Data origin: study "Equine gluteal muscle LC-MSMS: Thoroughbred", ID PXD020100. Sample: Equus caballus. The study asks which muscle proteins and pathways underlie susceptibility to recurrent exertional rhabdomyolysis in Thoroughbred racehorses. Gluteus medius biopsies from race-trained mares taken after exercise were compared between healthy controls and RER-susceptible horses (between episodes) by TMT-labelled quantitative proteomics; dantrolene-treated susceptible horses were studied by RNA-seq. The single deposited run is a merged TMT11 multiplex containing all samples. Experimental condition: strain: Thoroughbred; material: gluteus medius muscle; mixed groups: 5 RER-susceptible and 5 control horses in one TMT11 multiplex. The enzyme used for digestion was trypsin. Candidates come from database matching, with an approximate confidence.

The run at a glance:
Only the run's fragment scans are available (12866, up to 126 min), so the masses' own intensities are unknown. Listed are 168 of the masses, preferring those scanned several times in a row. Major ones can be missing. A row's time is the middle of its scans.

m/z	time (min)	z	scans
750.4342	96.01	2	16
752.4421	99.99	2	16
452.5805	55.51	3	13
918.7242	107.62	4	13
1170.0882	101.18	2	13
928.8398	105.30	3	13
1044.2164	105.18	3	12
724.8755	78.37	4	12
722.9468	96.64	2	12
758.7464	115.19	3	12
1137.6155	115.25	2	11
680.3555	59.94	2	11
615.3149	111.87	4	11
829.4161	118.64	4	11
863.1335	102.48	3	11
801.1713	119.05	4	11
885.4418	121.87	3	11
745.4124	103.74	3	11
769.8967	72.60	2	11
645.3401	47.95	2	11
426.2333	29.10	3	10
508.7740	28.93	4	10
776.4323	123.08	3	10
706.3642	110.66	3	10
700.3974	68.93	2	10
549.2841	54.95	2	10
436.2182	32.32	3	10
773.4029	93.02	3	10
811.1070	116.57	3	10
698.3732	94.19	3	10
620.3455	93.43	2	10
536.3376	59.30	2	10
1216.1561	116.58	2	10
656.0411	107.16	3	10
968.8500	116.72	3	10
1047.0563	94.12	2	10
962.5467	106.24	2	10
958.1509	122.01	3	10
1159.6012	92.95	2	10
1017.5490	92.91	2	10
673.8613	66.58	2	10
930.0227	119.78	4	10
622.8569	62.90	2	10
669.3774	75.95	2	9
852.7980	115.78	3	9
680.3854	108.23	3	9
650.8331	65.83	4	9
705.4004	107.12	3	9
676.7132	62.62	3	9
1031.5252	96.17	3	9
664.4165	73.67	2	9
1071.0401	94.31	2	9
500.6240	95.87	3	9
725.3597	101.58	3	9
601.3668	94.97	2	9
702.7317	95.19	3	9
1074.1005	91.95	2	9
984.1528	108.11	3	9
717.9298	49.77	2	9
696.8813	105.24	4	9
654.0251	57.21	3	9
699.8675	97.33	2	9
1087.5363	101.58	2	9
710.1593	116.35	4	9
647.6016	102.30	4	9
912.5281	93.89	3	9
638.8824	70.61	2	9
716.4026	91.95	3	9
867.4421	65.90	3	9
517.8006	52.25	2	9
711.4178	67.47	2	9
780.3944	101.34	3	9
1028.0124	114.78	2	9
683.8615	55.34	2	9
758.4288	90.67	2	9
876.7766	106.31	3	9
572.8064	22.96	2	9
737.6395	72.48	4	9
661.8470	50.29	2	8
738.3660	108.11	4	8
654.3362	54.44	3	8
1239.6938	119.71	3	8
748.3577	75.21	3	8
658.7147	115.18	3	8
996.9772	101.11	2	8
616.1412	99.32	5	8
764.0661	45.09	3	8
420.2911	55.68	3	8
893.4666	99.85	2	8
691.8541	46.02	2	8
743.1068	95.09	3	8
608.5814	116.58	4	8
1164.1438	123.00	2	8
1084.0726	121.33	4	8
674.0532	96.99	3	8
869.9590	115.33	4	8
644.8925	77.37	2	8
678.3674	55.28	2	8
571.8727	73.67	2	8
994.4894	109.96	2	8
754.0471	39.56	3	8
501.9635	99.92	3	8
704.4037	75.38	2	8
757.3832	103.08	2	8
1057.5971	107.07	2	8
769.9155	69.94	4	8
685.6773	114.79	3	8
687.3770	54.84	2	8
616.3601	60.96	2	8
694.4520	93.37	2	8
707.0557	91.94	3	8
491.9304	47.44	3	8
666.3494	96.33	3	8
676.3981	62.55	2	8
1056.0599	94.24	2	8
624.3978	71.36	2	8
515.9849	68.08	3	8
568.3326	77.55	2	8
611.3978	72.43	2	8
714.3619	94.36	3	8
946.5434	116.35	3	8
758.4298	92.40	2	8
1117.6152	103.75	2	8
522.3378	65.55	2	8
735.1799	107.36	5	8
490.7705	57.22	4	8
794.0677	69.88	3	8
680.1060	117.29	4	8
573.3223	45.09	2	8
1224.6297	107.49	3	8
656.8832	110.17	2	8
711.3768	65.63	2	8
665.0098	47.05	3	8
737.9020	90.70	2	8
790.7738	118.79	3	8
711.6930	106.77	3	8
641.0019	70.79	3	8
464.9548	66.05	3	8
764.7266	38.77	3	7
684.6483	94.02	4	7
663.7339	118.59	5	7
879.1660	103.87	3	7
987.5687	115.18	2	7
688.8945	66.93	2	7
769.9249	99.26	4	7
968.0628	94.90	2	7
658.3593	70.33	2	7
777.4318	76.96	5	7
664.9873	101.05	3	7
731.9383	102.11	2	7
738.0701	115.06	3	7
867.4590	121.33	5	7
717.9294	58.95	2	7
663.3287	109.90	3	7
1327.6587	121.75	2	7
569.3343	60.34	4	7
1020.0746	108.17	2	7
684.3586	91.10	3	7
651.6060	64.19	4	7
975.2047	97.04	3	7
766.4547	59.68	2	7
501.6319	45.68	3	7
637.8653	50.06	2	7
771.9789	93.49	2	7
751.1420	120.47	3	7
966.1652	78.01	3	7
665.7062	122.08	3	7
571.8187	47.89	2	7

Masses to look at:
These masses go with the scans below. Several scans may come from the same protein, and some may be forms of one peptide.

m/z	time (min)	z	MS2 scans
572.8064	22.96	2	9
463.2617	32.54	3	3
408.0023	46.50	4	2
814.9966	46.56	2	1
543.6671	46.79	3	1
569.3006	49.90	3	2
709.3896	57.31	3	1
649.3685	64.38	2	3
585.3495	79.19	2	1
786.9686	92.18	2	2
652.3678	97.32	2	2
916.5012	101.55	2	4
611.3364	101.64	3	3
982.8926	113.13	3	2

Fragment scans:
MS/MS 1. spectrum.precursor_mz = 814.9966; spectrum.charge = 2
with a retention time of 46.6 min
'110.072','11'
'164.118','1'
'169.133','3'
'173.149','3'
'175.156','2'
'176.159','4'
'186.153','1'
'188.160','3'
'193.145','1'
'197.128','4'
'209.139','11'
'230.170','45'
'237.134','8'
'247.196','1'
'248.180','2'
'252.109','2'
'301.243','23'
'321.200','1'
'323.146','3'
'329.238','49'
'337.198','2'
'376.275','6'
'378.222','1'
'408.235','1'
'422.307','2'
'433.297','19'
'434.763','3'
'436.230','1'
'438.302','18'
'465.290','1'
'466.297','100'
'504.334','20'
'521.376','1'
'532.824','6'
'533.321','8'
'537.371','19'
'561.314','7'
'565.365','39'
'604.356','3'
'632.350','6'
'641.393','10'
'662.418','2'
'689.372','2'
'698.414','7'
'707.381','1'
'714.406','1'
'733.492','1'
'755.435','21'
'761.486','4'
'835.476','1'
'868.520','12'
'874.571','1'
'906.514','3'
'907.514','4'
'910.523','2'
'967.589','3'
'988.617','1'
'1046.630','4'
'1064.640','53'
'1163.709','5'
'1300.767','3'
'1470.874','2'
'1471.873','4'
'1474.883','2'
Annotation: 376.275 -> y1, 433.297 -> y2, 504.334 -> y3, 641.393 -> y4, 698.414 -> y5, 755.435 -> y6, 378.222 -> y6++, 868.520 -> y7, 434.763 -> y7++, 967.589 -> y8, 1064.640 -> y9, 532.824 -> y9++, 1163.709 -> y10, 1300.767 -> y11, 329.238 -> b1, 466.297 -> b2, 565.365 -> b3, 662.418 -> b4, 761.486 -> b5, 874.571 -> b6, 988.617 -> b8, 301.243 -> a1, 438.302 -> a2, 537.371 -> a3, 733.492 -> a5, 169.133 -> internal VP-CO, 197.128 -> internal VP, 209.139 -> internal HV-CO, 237.134 -> internal HV, 252.109 -> internal GGH, 323.146 -> internal GGHA, 561.314 -> internal PVIGGH, 110.072 -> H immonium, 230.170 -> tag ion
Likeliest peptide: [TMT6plex]-VHVPVIGGHAGK[TMT6plex] (firm, 99%)

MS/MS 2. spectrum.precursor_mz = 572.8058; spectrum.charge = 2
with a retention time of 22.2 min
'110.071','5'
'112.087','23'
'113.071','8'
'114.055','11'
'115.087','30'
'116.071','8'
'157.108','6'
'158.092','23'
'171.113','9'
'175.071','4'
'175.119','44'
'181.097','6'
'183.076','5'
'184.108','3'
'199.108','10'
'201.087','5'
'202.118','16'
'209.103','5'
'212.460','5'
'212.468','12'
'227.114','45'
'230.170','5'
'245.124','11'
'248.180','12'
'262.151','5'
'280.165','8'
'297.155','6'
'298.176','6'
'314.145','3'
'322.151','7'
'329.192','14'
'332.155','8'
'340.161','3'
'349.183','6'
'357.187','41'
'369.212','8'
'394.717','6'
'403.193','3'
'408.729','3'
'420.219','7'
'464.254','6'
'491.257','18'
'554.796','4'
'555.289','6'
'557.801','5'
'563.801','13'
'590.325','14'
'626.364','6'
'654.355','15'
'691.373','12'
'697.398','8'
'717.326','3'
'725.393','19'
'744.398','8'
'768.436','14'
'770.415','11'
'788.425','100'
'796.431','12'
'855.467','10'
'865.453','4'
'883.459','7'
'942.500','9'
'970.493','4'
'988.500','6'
Annotation: 175.119 -> y1, 262.151 -> y2, 697.398 -> b4, 768.436 -> b5, 883.459 -> b6, 970.493 -> b7, 157.108 -> y1-H2O, 158.092 -> y1-NH3, 245.124 -> y2-NH3, 865.453 -> b6-H2O, 855.467 -> a6, 942.500 -> a7, 563.801 -> p-H2O++, 112.087 -> R-NH3 immonium
Likeliest peptide: [TMT6plex]-EQPLADSR (tentative, 40%)

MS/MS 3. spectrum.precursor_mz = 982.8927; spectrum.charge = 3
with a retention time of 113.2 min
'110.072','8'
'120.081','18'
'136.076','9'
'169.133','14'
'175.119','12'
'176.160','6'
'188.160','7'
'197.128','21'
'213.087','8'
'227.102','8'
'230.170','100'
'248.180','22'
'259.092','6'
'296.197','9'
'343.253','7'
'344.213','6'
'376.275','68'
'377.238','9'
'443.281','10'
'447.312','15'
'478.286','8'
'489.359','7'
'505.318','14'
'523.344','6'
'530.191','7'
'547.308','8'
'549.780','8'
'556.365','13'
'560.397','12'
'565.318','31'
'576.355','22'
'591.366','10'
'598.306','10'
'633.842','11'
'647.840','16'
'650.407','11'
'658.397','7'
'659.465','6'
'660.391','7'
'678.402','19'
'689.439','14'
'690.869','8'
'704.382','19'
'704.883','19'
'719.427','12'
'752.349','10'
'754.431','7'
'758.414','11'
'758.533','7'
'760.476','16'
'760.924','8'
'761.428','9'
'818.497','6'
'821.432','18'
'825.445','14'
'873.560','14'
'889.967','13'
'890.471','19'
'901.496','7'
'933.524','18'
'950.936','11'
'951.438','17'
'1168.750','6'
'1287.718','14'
Annotation: 376.275 -> y1, 505.318 -> y2, 576.355 -> y3, 689.439 -> y4, 760.476 -> y5, 873.560 -> y6, 1168.750 -> y9, 758.414 -> b4, 549.780 -> b7++, 598.306 -> b8++, 647.840 -> b9++, 704.382 -> b10++, 760.924 -> b11++, 825.445 -> b12++, 889.967 -> b13++, 818.497 -> y13-NH3++, 296.197 -> internal PVV, 230.170 -> tag ion, 704.883 -> b10++ isotope, 761.428 -> b11++ isotope, 890.471 -> b13++ isotope
Likeliest peptide: [TMT6plex]-AWRDPNEPVLLEEPVVLALAEK[TMT6plex] (firm, 99%)

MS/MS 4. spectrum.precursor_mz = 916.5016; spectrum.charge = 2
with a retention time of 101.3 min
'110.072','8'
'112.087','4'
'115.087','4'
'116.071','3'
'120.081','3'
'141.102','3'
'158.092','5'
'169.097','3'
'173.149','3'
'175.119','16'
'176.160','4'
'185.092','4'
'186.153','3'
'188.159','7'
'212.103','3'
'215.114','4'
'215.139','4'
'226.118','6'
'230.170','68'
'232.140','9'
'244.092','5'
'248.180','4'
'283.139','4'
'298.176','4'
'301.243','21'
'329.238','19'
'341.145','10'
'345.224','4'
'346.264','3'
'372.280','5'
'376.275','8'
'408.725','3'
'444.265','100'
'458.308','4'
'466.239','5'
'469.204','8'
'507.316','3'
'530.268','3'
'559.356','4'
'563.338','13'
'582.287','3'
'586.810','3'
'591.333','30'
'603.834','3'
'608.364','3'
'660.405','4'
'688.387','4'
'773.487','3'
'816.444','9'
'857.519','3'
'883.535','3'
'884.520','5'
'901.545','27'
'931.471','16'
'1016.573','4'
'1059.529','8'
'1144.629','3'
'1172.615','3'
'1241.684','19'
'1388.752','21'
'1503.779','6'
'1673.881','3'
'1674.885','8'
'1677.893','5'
Annotation: 175.119 -> y1, 232.140 -> y2, 345.224 -> y3, 458.308 -> y4, 559.356 -> y5, 660.405 -> y6, 773.487 -> y7, 901.545 -> y8, 1016.573 -> y9, 1144.629 -> y10, 1241.684 -> y11, 1388.752 -> y12, 1503.779 -> y13, 329.238 -> b1, 444.265 -> b2, 591.333 -> b3, 688.387 -> b4, 816.444 -> b5, 931.471 -> b6, 1059.529 -> b7, 1172.615 -> b8, 158.092 -> y1-NH3, 215.114 -> y2-NH3, 883.535 -> y8-H2O, 884.520 -> y8-NH3, 301.243 -> a1, 563.338 -> a3, 215.139 -> internal LT, 226.118 -> internal PQ, 244.092 -> internal QD, 341.145 -> internal PQD, 469.204 -> internal PQDQ, 582.287 -> internal PQDQL, 112.087 -> R-NH3 immonium, 120.081 -> F immonium, 230.170 -> tag ion
Likeliest peptide: [TMT6plex]-VDFPQDQLTTLIGR (firm, 99%)

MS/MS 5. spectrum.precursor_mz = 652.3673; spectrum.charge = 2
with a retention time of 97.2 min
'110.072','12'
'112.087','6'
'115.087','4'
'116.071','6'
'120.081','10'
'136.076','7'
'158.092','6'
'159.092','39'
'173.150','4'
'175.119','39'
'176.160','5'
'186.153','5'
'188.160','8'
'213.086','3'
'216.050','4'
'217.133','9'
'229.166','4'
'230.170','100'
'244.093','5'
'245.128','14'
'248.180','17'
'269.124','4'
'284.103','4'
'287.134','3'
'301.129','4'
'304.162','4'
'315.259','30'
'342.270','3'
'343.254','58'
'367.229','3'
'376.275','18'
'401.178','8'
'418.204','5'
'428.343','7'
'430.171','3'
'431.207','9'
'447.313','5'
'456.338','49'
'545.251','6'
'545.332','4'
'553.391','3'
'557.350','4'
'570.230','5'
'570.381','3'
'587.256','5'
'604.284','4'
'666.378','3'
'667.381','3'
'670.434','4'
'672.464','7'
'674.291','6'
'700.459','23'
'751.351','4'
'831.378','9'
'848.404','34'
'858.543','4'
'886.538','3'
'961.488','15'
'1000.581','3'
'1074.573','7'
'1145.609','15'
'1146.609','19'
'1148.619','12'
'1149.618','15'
Annotation: 175.119 -> y1, 304.162 -> y2, 418.204 -> y3, 604.284 -> y4, 751.351 -> y5, 848.404 -> y6, 961.488 -> y7, 343.254 -> b1, 456.338 -> b2, 553.391 -> b3, 700.459 -> b4, 886.538 -> b5, 1000.581 -> b6, 158.092 -> y1-NH3, 287.134 -> y2-NH3, 401.178 -> y3-NH3, 587.256 -> y4-NH3, 831.378 -> y6-NH3, 315.259 -> a1, 428.343 -> a2, 672.464 -> a4, 858.543 -> a5, 217.133 -> internal PF-CO, 244.093 -> internal NE, 245.128 -> internal PF, 301.129 -> internal WN, 430.171 -> internal WNE, 431.207 -> internal PFW, 545.251 -> internal PFWN, 674.291 -> internal PFWNE, 112.087 -> R-NH3 immonium, 120.081 -> F immonium, 159.092 -> W immonium, 230.170 -> tag ion
Likeliest peptide: [TMT6plex]-LLPFWNER (firm, 99%)

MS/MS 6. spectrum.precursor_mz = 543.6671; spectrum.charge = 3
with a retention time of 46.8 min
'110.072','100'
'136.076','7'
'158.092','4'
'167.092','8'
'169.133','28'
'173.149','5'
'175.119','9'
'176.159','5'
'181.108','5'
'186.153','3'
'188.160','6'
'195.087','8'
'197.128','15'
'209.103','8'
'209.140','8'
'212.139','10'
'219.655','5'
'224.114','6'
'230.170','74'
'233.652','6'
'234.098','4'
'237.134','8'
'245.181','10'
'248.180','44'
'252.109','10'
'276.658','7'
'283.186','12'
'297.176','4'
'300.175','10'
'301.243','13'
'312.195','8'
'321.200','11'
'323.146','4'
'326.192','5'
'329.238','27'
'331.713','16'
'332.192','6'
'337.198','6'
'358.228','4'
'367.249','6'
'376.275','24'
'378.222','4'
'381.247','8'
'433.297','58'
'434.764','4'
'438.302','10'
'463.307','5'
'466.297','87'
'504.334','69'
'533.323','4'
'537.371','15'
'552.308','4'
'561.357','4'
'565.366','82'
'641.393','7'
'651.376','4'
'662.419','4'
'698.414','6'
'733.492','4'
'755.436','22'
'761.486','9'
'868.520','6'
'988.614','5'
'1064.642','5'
Same neutral mass as scan 1, in a different charge state and at about the same time. The peaks in common include scan 1's y3, y4, y5, y6, y6++, y7, y7++ and y9.
Annotation: 376.275 -> y1, 433.297 -> y2, 504.334 -> y3, 641.393 -> y4, 321.200 -> y4++, 698.414 -> y5, 755.436 -> y6, 378.222 -> y6++, 868.520 -> y7, 434.764 -> y7++, 1064.642 -> y9, 329.238 -> b1, 466.297 -> b2, 233.652 -> b2++, 565.366 -> b3, 283.186 -> b3++, 662.419 -> b4, 331.713 -> b4++, 761.486 -> b5, 381.247 -> b5++, 988.614 -> b8, 301.243 -> a1, 438.302 -> a2, 537.371 -> a3, 733.492 -> a5, 167.092 -> internal GH-CO, 169.133 -> internal VP-CO, 181.108 -> internal HA-CO, 195.087 -> internal GH, 197.128 -> internal VP, 209.103 -> internal HA, 209.140 -> internal HV-CO, 237.134 -> internal HV, 252.109 -> internal GGH, 323.146 -> internal GGHA, 110.072 -> H immonium, 230.170 -> tag ion
Likeliest peptide: [TMT6plex]-VHVPVIGGHAGK[TMT6plex] (firm, 99%)

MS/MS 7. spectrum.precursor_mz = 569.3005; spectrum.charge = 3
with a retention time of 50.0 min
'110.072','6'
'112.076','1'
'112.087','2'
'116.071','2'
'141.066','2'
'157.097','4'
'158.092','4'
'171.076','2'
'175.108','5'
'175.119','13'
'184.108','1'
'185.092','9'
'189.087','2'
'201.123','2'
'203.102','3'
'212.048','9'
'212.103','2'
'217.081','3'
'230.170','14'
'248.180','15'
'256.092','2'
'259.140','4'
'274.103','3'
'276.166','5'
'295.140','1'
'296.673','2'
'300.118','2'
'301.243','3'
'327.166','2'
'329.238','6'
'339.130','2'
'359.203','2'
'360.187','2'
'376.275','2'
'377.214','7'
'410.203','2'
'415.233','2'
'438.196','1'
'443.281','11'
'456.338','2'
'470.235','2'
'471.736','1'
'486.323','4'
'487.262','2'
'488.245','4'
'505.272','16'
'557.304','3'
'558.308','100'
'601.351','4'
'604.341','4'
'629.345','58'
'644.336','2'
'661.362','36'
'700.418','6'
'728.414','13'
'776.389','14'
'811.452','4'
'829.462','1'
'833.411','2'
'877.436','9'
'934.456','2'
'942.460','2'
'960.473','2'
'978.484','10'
Annotation: 175.119 -> y1, 276.166 -> y2, 377.214 -> y3, 505.272 -> y4, 604.341 -> y5, 661.362 -> y6, 776.389 -> y7, 877.436 -> y8, 978.484 -> y9, 329.238 -> b1, 443.281 -> b2, 558.308 -> b3, 629.345 -> b4, 728.414 -> b5, 829.462 -> b6, 158.092 -> y1-NH3, 259.140 -> y2-NH3, 359.203 -> y3-H2O, 360.187 -> y3-NH3, 487.262 -> y4-H2O, 488.245 -> y4-NH3, 644.336 -> y6-NH3, 960.473 -> y9-H2O, 811.452 -> b6-H2O, 301.243 -> a1, 601.351 -> a4, 700.418 -> a5, 157.097 -> internal GV, 175.108 -> internal TT-CO, 185.092 -> internal TT-H2O, 189.087 -> internal TD-CO, 201.123 -> internal VT, 203.102 -> internal TT, 217.081 -> internal TD, 256.092 -> internal TDG-H2O, 274.103 -> internal TDG, 112.087 -> R-NH3 immonium, 230.170 -> tag ion
Likeliest peptide: [TMT6plex]-VNDAVTTDGVQTTR (firm, 99%)

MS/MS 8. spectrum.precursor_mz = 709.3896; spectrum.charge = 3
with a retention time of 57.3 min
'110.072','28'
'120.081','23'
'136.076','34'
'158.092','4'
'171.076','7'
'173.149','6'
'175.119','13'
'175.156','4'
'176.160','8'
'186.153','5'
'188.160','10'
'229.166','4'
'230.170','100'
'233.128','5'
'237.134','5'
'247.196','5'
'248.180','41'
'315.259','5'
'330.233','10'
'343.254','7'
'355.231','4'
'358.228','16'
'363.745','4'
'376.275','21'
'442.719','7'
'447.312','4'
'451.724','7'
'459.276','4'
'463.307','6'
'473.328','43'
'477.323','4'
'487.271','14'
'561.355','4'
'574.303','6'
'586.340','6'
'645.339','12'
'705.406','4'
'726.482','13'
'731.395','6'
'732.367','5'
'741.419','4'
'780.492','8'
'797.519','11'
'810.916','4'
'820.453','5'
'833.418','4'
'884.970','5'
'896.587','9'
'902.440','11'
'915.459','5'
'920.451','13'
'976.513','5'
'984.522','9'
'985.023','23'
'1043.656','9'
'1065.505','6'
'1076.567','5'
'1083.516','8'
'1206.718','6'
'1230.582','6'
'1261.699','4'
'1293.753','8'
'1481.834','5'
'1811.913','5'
Annotation: 376.275 -> y1, 473.328 -> y2, 726.482 -> y4, 363.745 -> y4++, 797.519 -> y5, 896.587 -> y6, 1043.656 -> y7, 1206.718 -> y8, 1293.753 -> y9, 1481.834 -> y11, 741.419 -> y11++, 820.453 -> y13++, 884.970 -> y14++, 358.228 -> b1, 487.271 -> b2, 574.303 -> b3, 645.339 -> b4, 732.367 -> b5, 833.418 -> b6, 920.451 -> b7, 1083.516 -> b8, 1230.582 -> b9, 355.231 -> y4-NH3++, 780.492 -> y5-NH3, 902.440 -> b7-H2O, 1065.505 -> b8-H2O, 330.233 -> a1, 459.276 -> a2, 120.081 -> F immonium, 136.076 -> Y immonium, 230.170 -> tag ion
Likeliest peptide: [TMT6plex]-QESASTSYFVAPRPK[TMT6plex] (firm, 99%)

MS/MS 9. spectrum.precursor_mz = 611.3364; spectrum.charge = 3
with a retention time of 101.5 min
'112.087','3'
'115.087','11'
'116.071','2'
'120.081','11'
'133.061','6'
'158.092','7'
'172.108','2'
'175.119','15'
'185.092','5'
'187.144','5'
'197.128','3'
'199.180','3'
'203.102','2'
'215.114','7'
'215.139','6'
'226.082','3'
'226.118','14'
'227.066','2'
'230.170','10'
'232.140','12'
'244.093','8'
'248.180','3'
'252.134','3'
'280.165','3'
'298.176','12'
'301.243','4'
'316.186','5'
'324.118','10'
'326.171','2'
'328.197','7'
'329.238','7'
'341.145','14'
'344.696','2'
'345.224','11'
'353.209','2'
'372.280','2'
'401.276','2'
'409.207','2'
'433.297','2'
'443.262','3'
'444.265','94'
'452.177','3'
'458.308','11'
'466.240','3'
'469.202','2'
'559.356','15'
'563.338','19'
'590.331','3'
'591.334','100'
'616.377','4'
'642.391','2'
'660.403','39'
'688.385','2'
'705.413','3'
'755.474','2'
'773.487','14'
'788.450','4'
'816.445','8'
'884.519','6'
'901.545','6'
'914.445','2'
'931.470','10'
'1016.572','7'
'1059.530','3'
The same neutral mass as scan 4, at another charge and at about the same time. Shared peaks include scan 4's y2, y3, y4, y5, y6, y7, y8 and y9.
Annotation: 175.119 -> y1, 232.140 -> y2, 345.224 -> y3, 458.308 -> y4, 559.356 -> y5, 660.403 -> y6, 773.487 -> y7, 901.545 -> y8, 1016.572 -> y9, 329.238 -> b1, 444.265 -> b2, 591.334 -> b3, 688.385 -> b4, 816.445 -> b5, 931.470 -> b6, 1059.530 -> b7, 158.092 -> y1-NH3, 215.114 -> y2-NH3, 328.197 -> y3-NH3, 642.391 -> y6-H2O, 755.474 -> y7-H2O, 884.519 -> y8-NH3, 914.445 -> b6-NH3, 301.243 -> a1, 563.338 -> a3, 788.450 -> a5, 185.092 -> internal TT-H2O, 187.144 -> internal LT-CO, 197.128 -> internal LT-H2O, 203.102 -> internal TT, 215.139 -> internal LT, 226.118 -> internal PQ, 244.093 -> internal QD, 298.176 -> internal LTT-H2O, 316.186 -> internal LTT, 341.145 -> internal PQD, 469.202 -> internal PQDQ, 112.087 -> R-NH3 immonium, 120.081 -> F immonium, 230.170 -> tag ion
Likeliest peptide: [TMT6plex]-VDFPQDQLTTLIGR (firm, 99%)

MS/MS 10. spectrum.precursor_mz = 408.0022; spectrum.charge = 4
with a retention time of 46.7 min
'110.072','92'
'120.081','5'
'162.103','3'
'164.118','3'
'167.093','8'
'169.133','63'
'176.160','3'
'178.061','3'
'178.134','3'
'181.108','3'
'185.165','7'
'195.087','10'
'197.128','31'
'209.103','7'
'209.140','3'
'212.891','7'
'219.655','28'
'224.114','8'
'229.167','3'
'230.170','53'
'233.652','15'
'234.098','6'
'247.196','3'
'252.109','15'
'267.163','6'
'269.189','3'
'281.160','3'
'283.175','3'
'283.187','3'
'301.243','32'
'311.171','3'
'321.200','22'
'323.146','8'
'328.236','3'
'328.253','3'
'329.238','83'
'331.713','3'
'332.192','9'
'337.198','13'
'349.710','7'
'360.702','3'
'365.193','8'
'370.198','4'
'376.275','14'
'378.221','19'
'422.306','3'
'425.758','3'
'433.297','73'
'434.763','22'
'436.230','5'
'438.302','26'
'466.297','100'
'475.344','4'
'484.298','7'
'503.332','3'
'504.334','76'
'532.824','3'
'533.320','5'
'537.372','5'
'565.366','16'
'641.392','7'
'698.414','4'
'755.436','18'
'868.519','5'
The same neutral mass as scan 6, at another charge and at about the same time. The peaks in common include that scan's y3, y4, y4++, y5, y6, y6++, y7 and y7++.
Annotation: 376.275 -> y1, 433.297 -> y2, 504.334 -> y3, 641.392 -> y4, 321.200 -> y4++, 698.414 -> y5, 349.710 -> y5++, 755.436 -> y6, 378.221 -> y6++, 868.519 -> y7, 434.763 -> y7++, 484.298 -> y8++, 532.824 -> y9++, 329.238 -> b1, 466.297 -> b2, 233.652 -> b2++, 565.366 -> b3, 283.187 -> b3++, 331.713 -> b4++, 301.243 -> a1, 438.302 -> a2, 537.372 -> a3, 167.093 -> internal GH-CO, 169.133 -> internal VP-CO, 181.108 -> internal HA-CO, 195.087 -> internal GH, 197.128 -> internal VP, 209.103 -> internal HA, 252.109 -> internal GGH, 323.146 -> internal GGHA, 365.193 -> internal IGGH, 110.072 -> H immonium, 230.170 -> tag ion
Likeliest peptide: [TMT6plex]-VHVPVIGGHAGK[TMT6plex] (firm, 99%)

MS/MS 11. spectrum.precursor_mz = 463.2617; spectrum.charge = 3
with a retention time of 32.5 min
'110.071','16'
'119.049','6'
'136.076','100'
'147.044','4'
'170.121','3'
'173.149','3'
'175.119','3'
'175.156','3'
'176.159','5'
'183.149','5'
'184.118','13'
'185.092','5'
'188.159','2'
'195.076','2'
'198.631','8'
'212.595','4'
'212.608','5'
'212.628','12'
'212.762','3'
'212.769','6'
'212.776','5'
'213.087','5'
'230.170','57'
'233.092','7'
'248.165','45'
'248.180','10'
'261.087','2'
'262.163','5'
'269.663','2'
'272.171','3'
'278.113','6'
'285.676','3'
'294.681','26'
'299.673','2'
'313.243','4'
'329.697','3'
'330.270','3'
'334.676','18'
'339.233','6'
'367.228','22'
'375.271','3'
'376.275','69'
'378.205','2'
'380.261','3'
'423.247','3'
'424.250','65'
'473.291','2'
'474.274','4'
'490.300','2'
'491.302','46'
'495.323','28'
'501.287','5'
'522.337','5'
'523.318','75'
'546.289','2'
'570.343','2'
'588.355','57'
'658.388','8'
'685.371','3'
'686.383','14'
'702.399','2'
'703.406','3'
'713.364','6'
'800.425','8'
Annotation: 376.275 -> y1, 491.302 -> y2, 588.355 -> y3, 294.681 -> y3++, 702.399 -> y4, 367.228 -> b1, 184.118 -> b1++, 424.250 -> b2, 212.628 -> b2++, 523.318 -> b3, 262.163 -> b3++, 686.383 -> b4, 800.425 -> b5, 473.291 -> y2-H2O, 474.274 -> y2-NH3, 570.343 -> y3-H2O, 285.676 -> y3-H2O++, 685.371 -> y4-NH3, 339.233 -> a1, 495.323 -> a3, 658.388 -> a4, 185.092 -> internal PD-CO, 213.087 -> internal PD, 278.113 -> internal YN, 110.071 -> H immonium, 136.076 -> Y immonium, 230.170 -> tag ion
Likeliest peptide: [TMT6plex]-HGVYNPDK[TMT6plex] (firm, 99%)

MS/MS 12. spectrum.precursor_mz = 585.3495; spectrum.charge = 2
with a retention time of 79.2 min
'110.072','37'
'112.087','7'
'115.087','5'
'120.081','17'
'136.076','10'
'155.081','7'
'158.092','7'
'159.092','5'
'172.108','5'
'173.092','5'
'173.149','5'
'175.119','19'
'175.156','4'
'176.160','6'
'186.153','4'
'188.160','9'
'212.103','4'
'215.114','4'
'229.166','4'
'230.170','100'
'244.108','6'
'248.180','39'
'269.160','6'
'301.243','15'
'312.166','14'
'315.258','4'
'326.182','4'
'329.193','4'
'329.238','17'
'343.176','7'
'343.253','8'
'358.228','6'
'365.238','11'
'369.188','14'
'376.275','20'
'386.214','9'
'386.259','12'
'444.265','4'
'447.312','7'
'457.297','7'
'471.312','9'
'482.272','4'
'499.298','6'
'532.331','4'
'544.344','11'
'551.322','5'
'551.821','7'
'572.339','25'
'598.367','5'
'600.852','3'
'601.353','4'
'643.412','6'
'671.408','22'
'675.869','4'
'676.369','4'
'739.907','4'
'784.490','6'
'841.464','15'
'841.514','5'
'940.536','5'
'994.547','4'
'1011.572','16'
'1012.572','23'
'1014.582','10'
Annotation: 175.119 -> y1, 329.193 -> y3, 386.214 -> y4, 499.298 -> y5, 598.367 -> y6, 841.464 -> y8, 329.238 -> b1, 386.259 -> b2, 572.339 -> b3, 671.408 -> b4, 784.490 -> b5, 841.514 -> b6, 158.092 -> y1-NH3, 215.114 -> y2-NH3, 312.166 -> y3-NH3, 369.188 -> y4-NH3, 482.272 -> y5-NH3, 301.243 -> a1, 544.344 -> a3, 643.412 -> a4, 212.103 -> internal GPG, 343.176 -> internal GWV, 112.087 -> R-NH3 immonium, 159.092 -> W immonium, 230.170 -> tag ion
Likeliest peptide: [TMT6plex]-VGWVLGPGR (firm, 99%)

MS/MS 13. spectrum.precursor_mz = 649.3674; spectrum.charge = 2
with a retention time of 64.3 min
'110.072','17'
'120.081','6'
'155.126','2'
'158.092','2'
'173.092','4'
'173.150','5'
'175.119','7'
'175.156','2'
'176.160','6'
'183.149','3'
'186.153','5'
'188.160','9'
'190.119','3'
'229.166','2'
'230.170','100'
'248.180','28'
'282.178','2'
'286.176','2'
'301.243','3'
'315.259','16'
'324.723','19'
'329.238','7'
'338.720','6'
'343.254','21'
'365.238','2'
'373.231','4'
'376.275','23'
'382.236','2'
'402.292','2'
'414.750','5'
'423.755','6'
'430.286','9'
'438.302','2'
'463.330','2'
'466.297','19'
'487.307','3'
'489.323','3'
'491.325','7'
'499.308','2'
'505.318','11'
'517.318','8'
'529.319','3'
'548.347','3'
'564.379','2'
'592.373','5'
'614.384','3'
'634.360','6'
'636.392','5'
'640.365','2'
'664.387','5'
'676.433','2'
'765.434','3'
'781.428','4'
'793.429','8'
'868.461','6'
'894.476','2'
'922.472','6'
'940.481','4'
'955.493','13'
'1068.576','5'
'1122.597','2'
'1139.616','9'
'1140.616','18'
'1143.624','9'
Annotation: 376.275 -> y1, 505.318 -> y2, 634.360 -> y3, 781.428 -> y4, 868.461 -> y5, 955.493 -> y6, 343.254 -> b1, 430.286 -> b2, 517.318 -> b3, 664.387 -> b4, 793.429 -> b5, 922.472 -> b6, 487.307 -> y2-H2O, 499.308 -> b3-H2O, 315.259 -> a1, 402.292 -> a2, 489.323 -> a3, 636.392 -> a4, 765.434 -> a5, 894.476 -> a6, 640.365 -> p-H2O++, 120.081 -> F immonium, 230.170 -> tag ion
Likeliest peptide: [TMT6plex]-LSSFEEK[TMT6plex] (firm, 99%)

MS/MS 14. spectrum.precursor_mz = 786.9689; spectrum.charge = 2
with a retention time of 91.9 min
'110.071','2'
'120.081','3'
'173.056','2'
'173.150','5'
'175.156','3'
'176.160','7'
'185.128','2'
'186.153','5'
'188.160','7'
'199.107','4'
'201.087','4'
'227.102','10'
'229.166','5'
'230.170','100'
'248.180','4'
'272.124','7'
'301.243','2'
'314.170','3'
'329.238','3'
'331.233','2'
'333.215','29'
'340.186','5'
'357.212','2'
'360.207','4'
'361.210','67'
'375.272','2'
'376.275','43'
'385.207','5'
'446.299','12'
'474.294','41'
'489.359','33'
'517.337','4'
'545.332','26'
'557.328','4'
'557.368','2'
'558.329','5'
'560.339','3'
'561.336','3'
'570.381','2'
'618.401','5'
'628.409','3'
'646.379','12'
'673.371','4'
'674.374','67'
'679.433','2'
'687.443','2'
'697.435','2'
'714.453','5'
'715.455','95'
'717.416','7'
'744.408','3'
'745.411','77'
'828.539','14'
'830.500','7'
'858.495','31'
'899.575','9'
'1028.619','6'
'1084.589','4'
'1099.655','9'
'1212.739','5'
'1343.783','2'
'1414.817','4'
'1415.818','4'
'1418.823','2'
Annotation: 376.275 -> y1, 489.359 -> y2, 618.401 -> y3, 715.455 -> y4, 828.539 -> y5, 899.575 -> y6, 1028.619 -> y7, 1099.655 -> y8, 1212.739 -> y9, 361.210 -> b1, 474.294 -> b2, 545.332 -> b3, 674.374 -> b4, 745.411 -> b5, 858.495 -> b6, 1084.589 -> b8, 333.215 -> a1, 446.299 -> a2, 517.337 -> a3, 646.379 -> a4, 717.416 -> a5, 830.500 -> a6, 185.128 -> internal IA, 199.107 -> internal PE-CO, 201.087 -> internal AE, 227.102 -> internal PE, 272.124 -> internal AEA, 314.170 -> internal IAE, 340.186 -> internal LPE, 385.207 -> internal IAEA, 230.170 -> tag ion
Likeliest peptide: [TMT6plex]-MIAEALPELK[TMT6plex] (firm, 99%)

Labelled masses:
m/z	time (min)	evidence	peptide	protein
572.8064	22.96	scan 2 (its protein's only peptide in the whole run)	[TMT6plex]-EQPLADSR (only a guess)	ILVBL, if the peptide is right (rests on one peptide)
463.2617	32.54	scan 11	[TMT6plex]-HGVYNPDK[TMT6plex]	MDH2
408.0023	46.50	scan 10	[TMT6plex]-VHVPVIGGHAGK[TMT6plex]	MDH2
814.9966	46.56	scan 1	[TMT6plex]-VHVPVIGGHAGK[TMT6plex]	MDH2
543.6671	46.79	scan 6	[TMT6plex]-VHVPVIGGHAGK[TMT6plex]	MDH2
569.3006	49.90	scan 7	[TMT6plex]-VNDAVTTDGVQTTR	IGL
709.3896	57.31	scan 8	[TMT6plex]-QESASTSYFVAPRPK[TMT6plex]	SYNPO2
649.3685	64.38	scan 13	[TMT6plex]-LSSFEEK[TMT6plex]	MDH2
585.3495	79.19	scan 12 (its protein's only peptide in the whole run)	[TMT6plex]-VGWVLGPGR	KYAT1 (rests on one peptide)
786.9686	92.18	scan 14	[TMT6plex]-MIAEALPELK[TMT6plex]	MDH2
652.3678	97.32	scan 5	[TMT6plex]-LLPFWNER	BPGM
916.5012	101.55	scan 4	[TMT6plex]-VDFPQDQLTTLIGR	MDH2
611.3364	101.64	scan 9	[TMT6plex]-VDFPQDQLTTLIGR	MDH2
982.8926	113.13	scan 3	[TMT6plex]-AWRDPNEPVLLEEPVVLALAEK[TMT6plex]	AKR1A1

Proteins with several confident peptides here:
- Scans 1, 4, 6, 9, 10, 11, 13 and 14: 5 peptides of Malate dehydrogenase (MDH2, F6TYW4). These scans cover residues 158-165, 192-203, 216-229 and 308-324 of its 338 residues.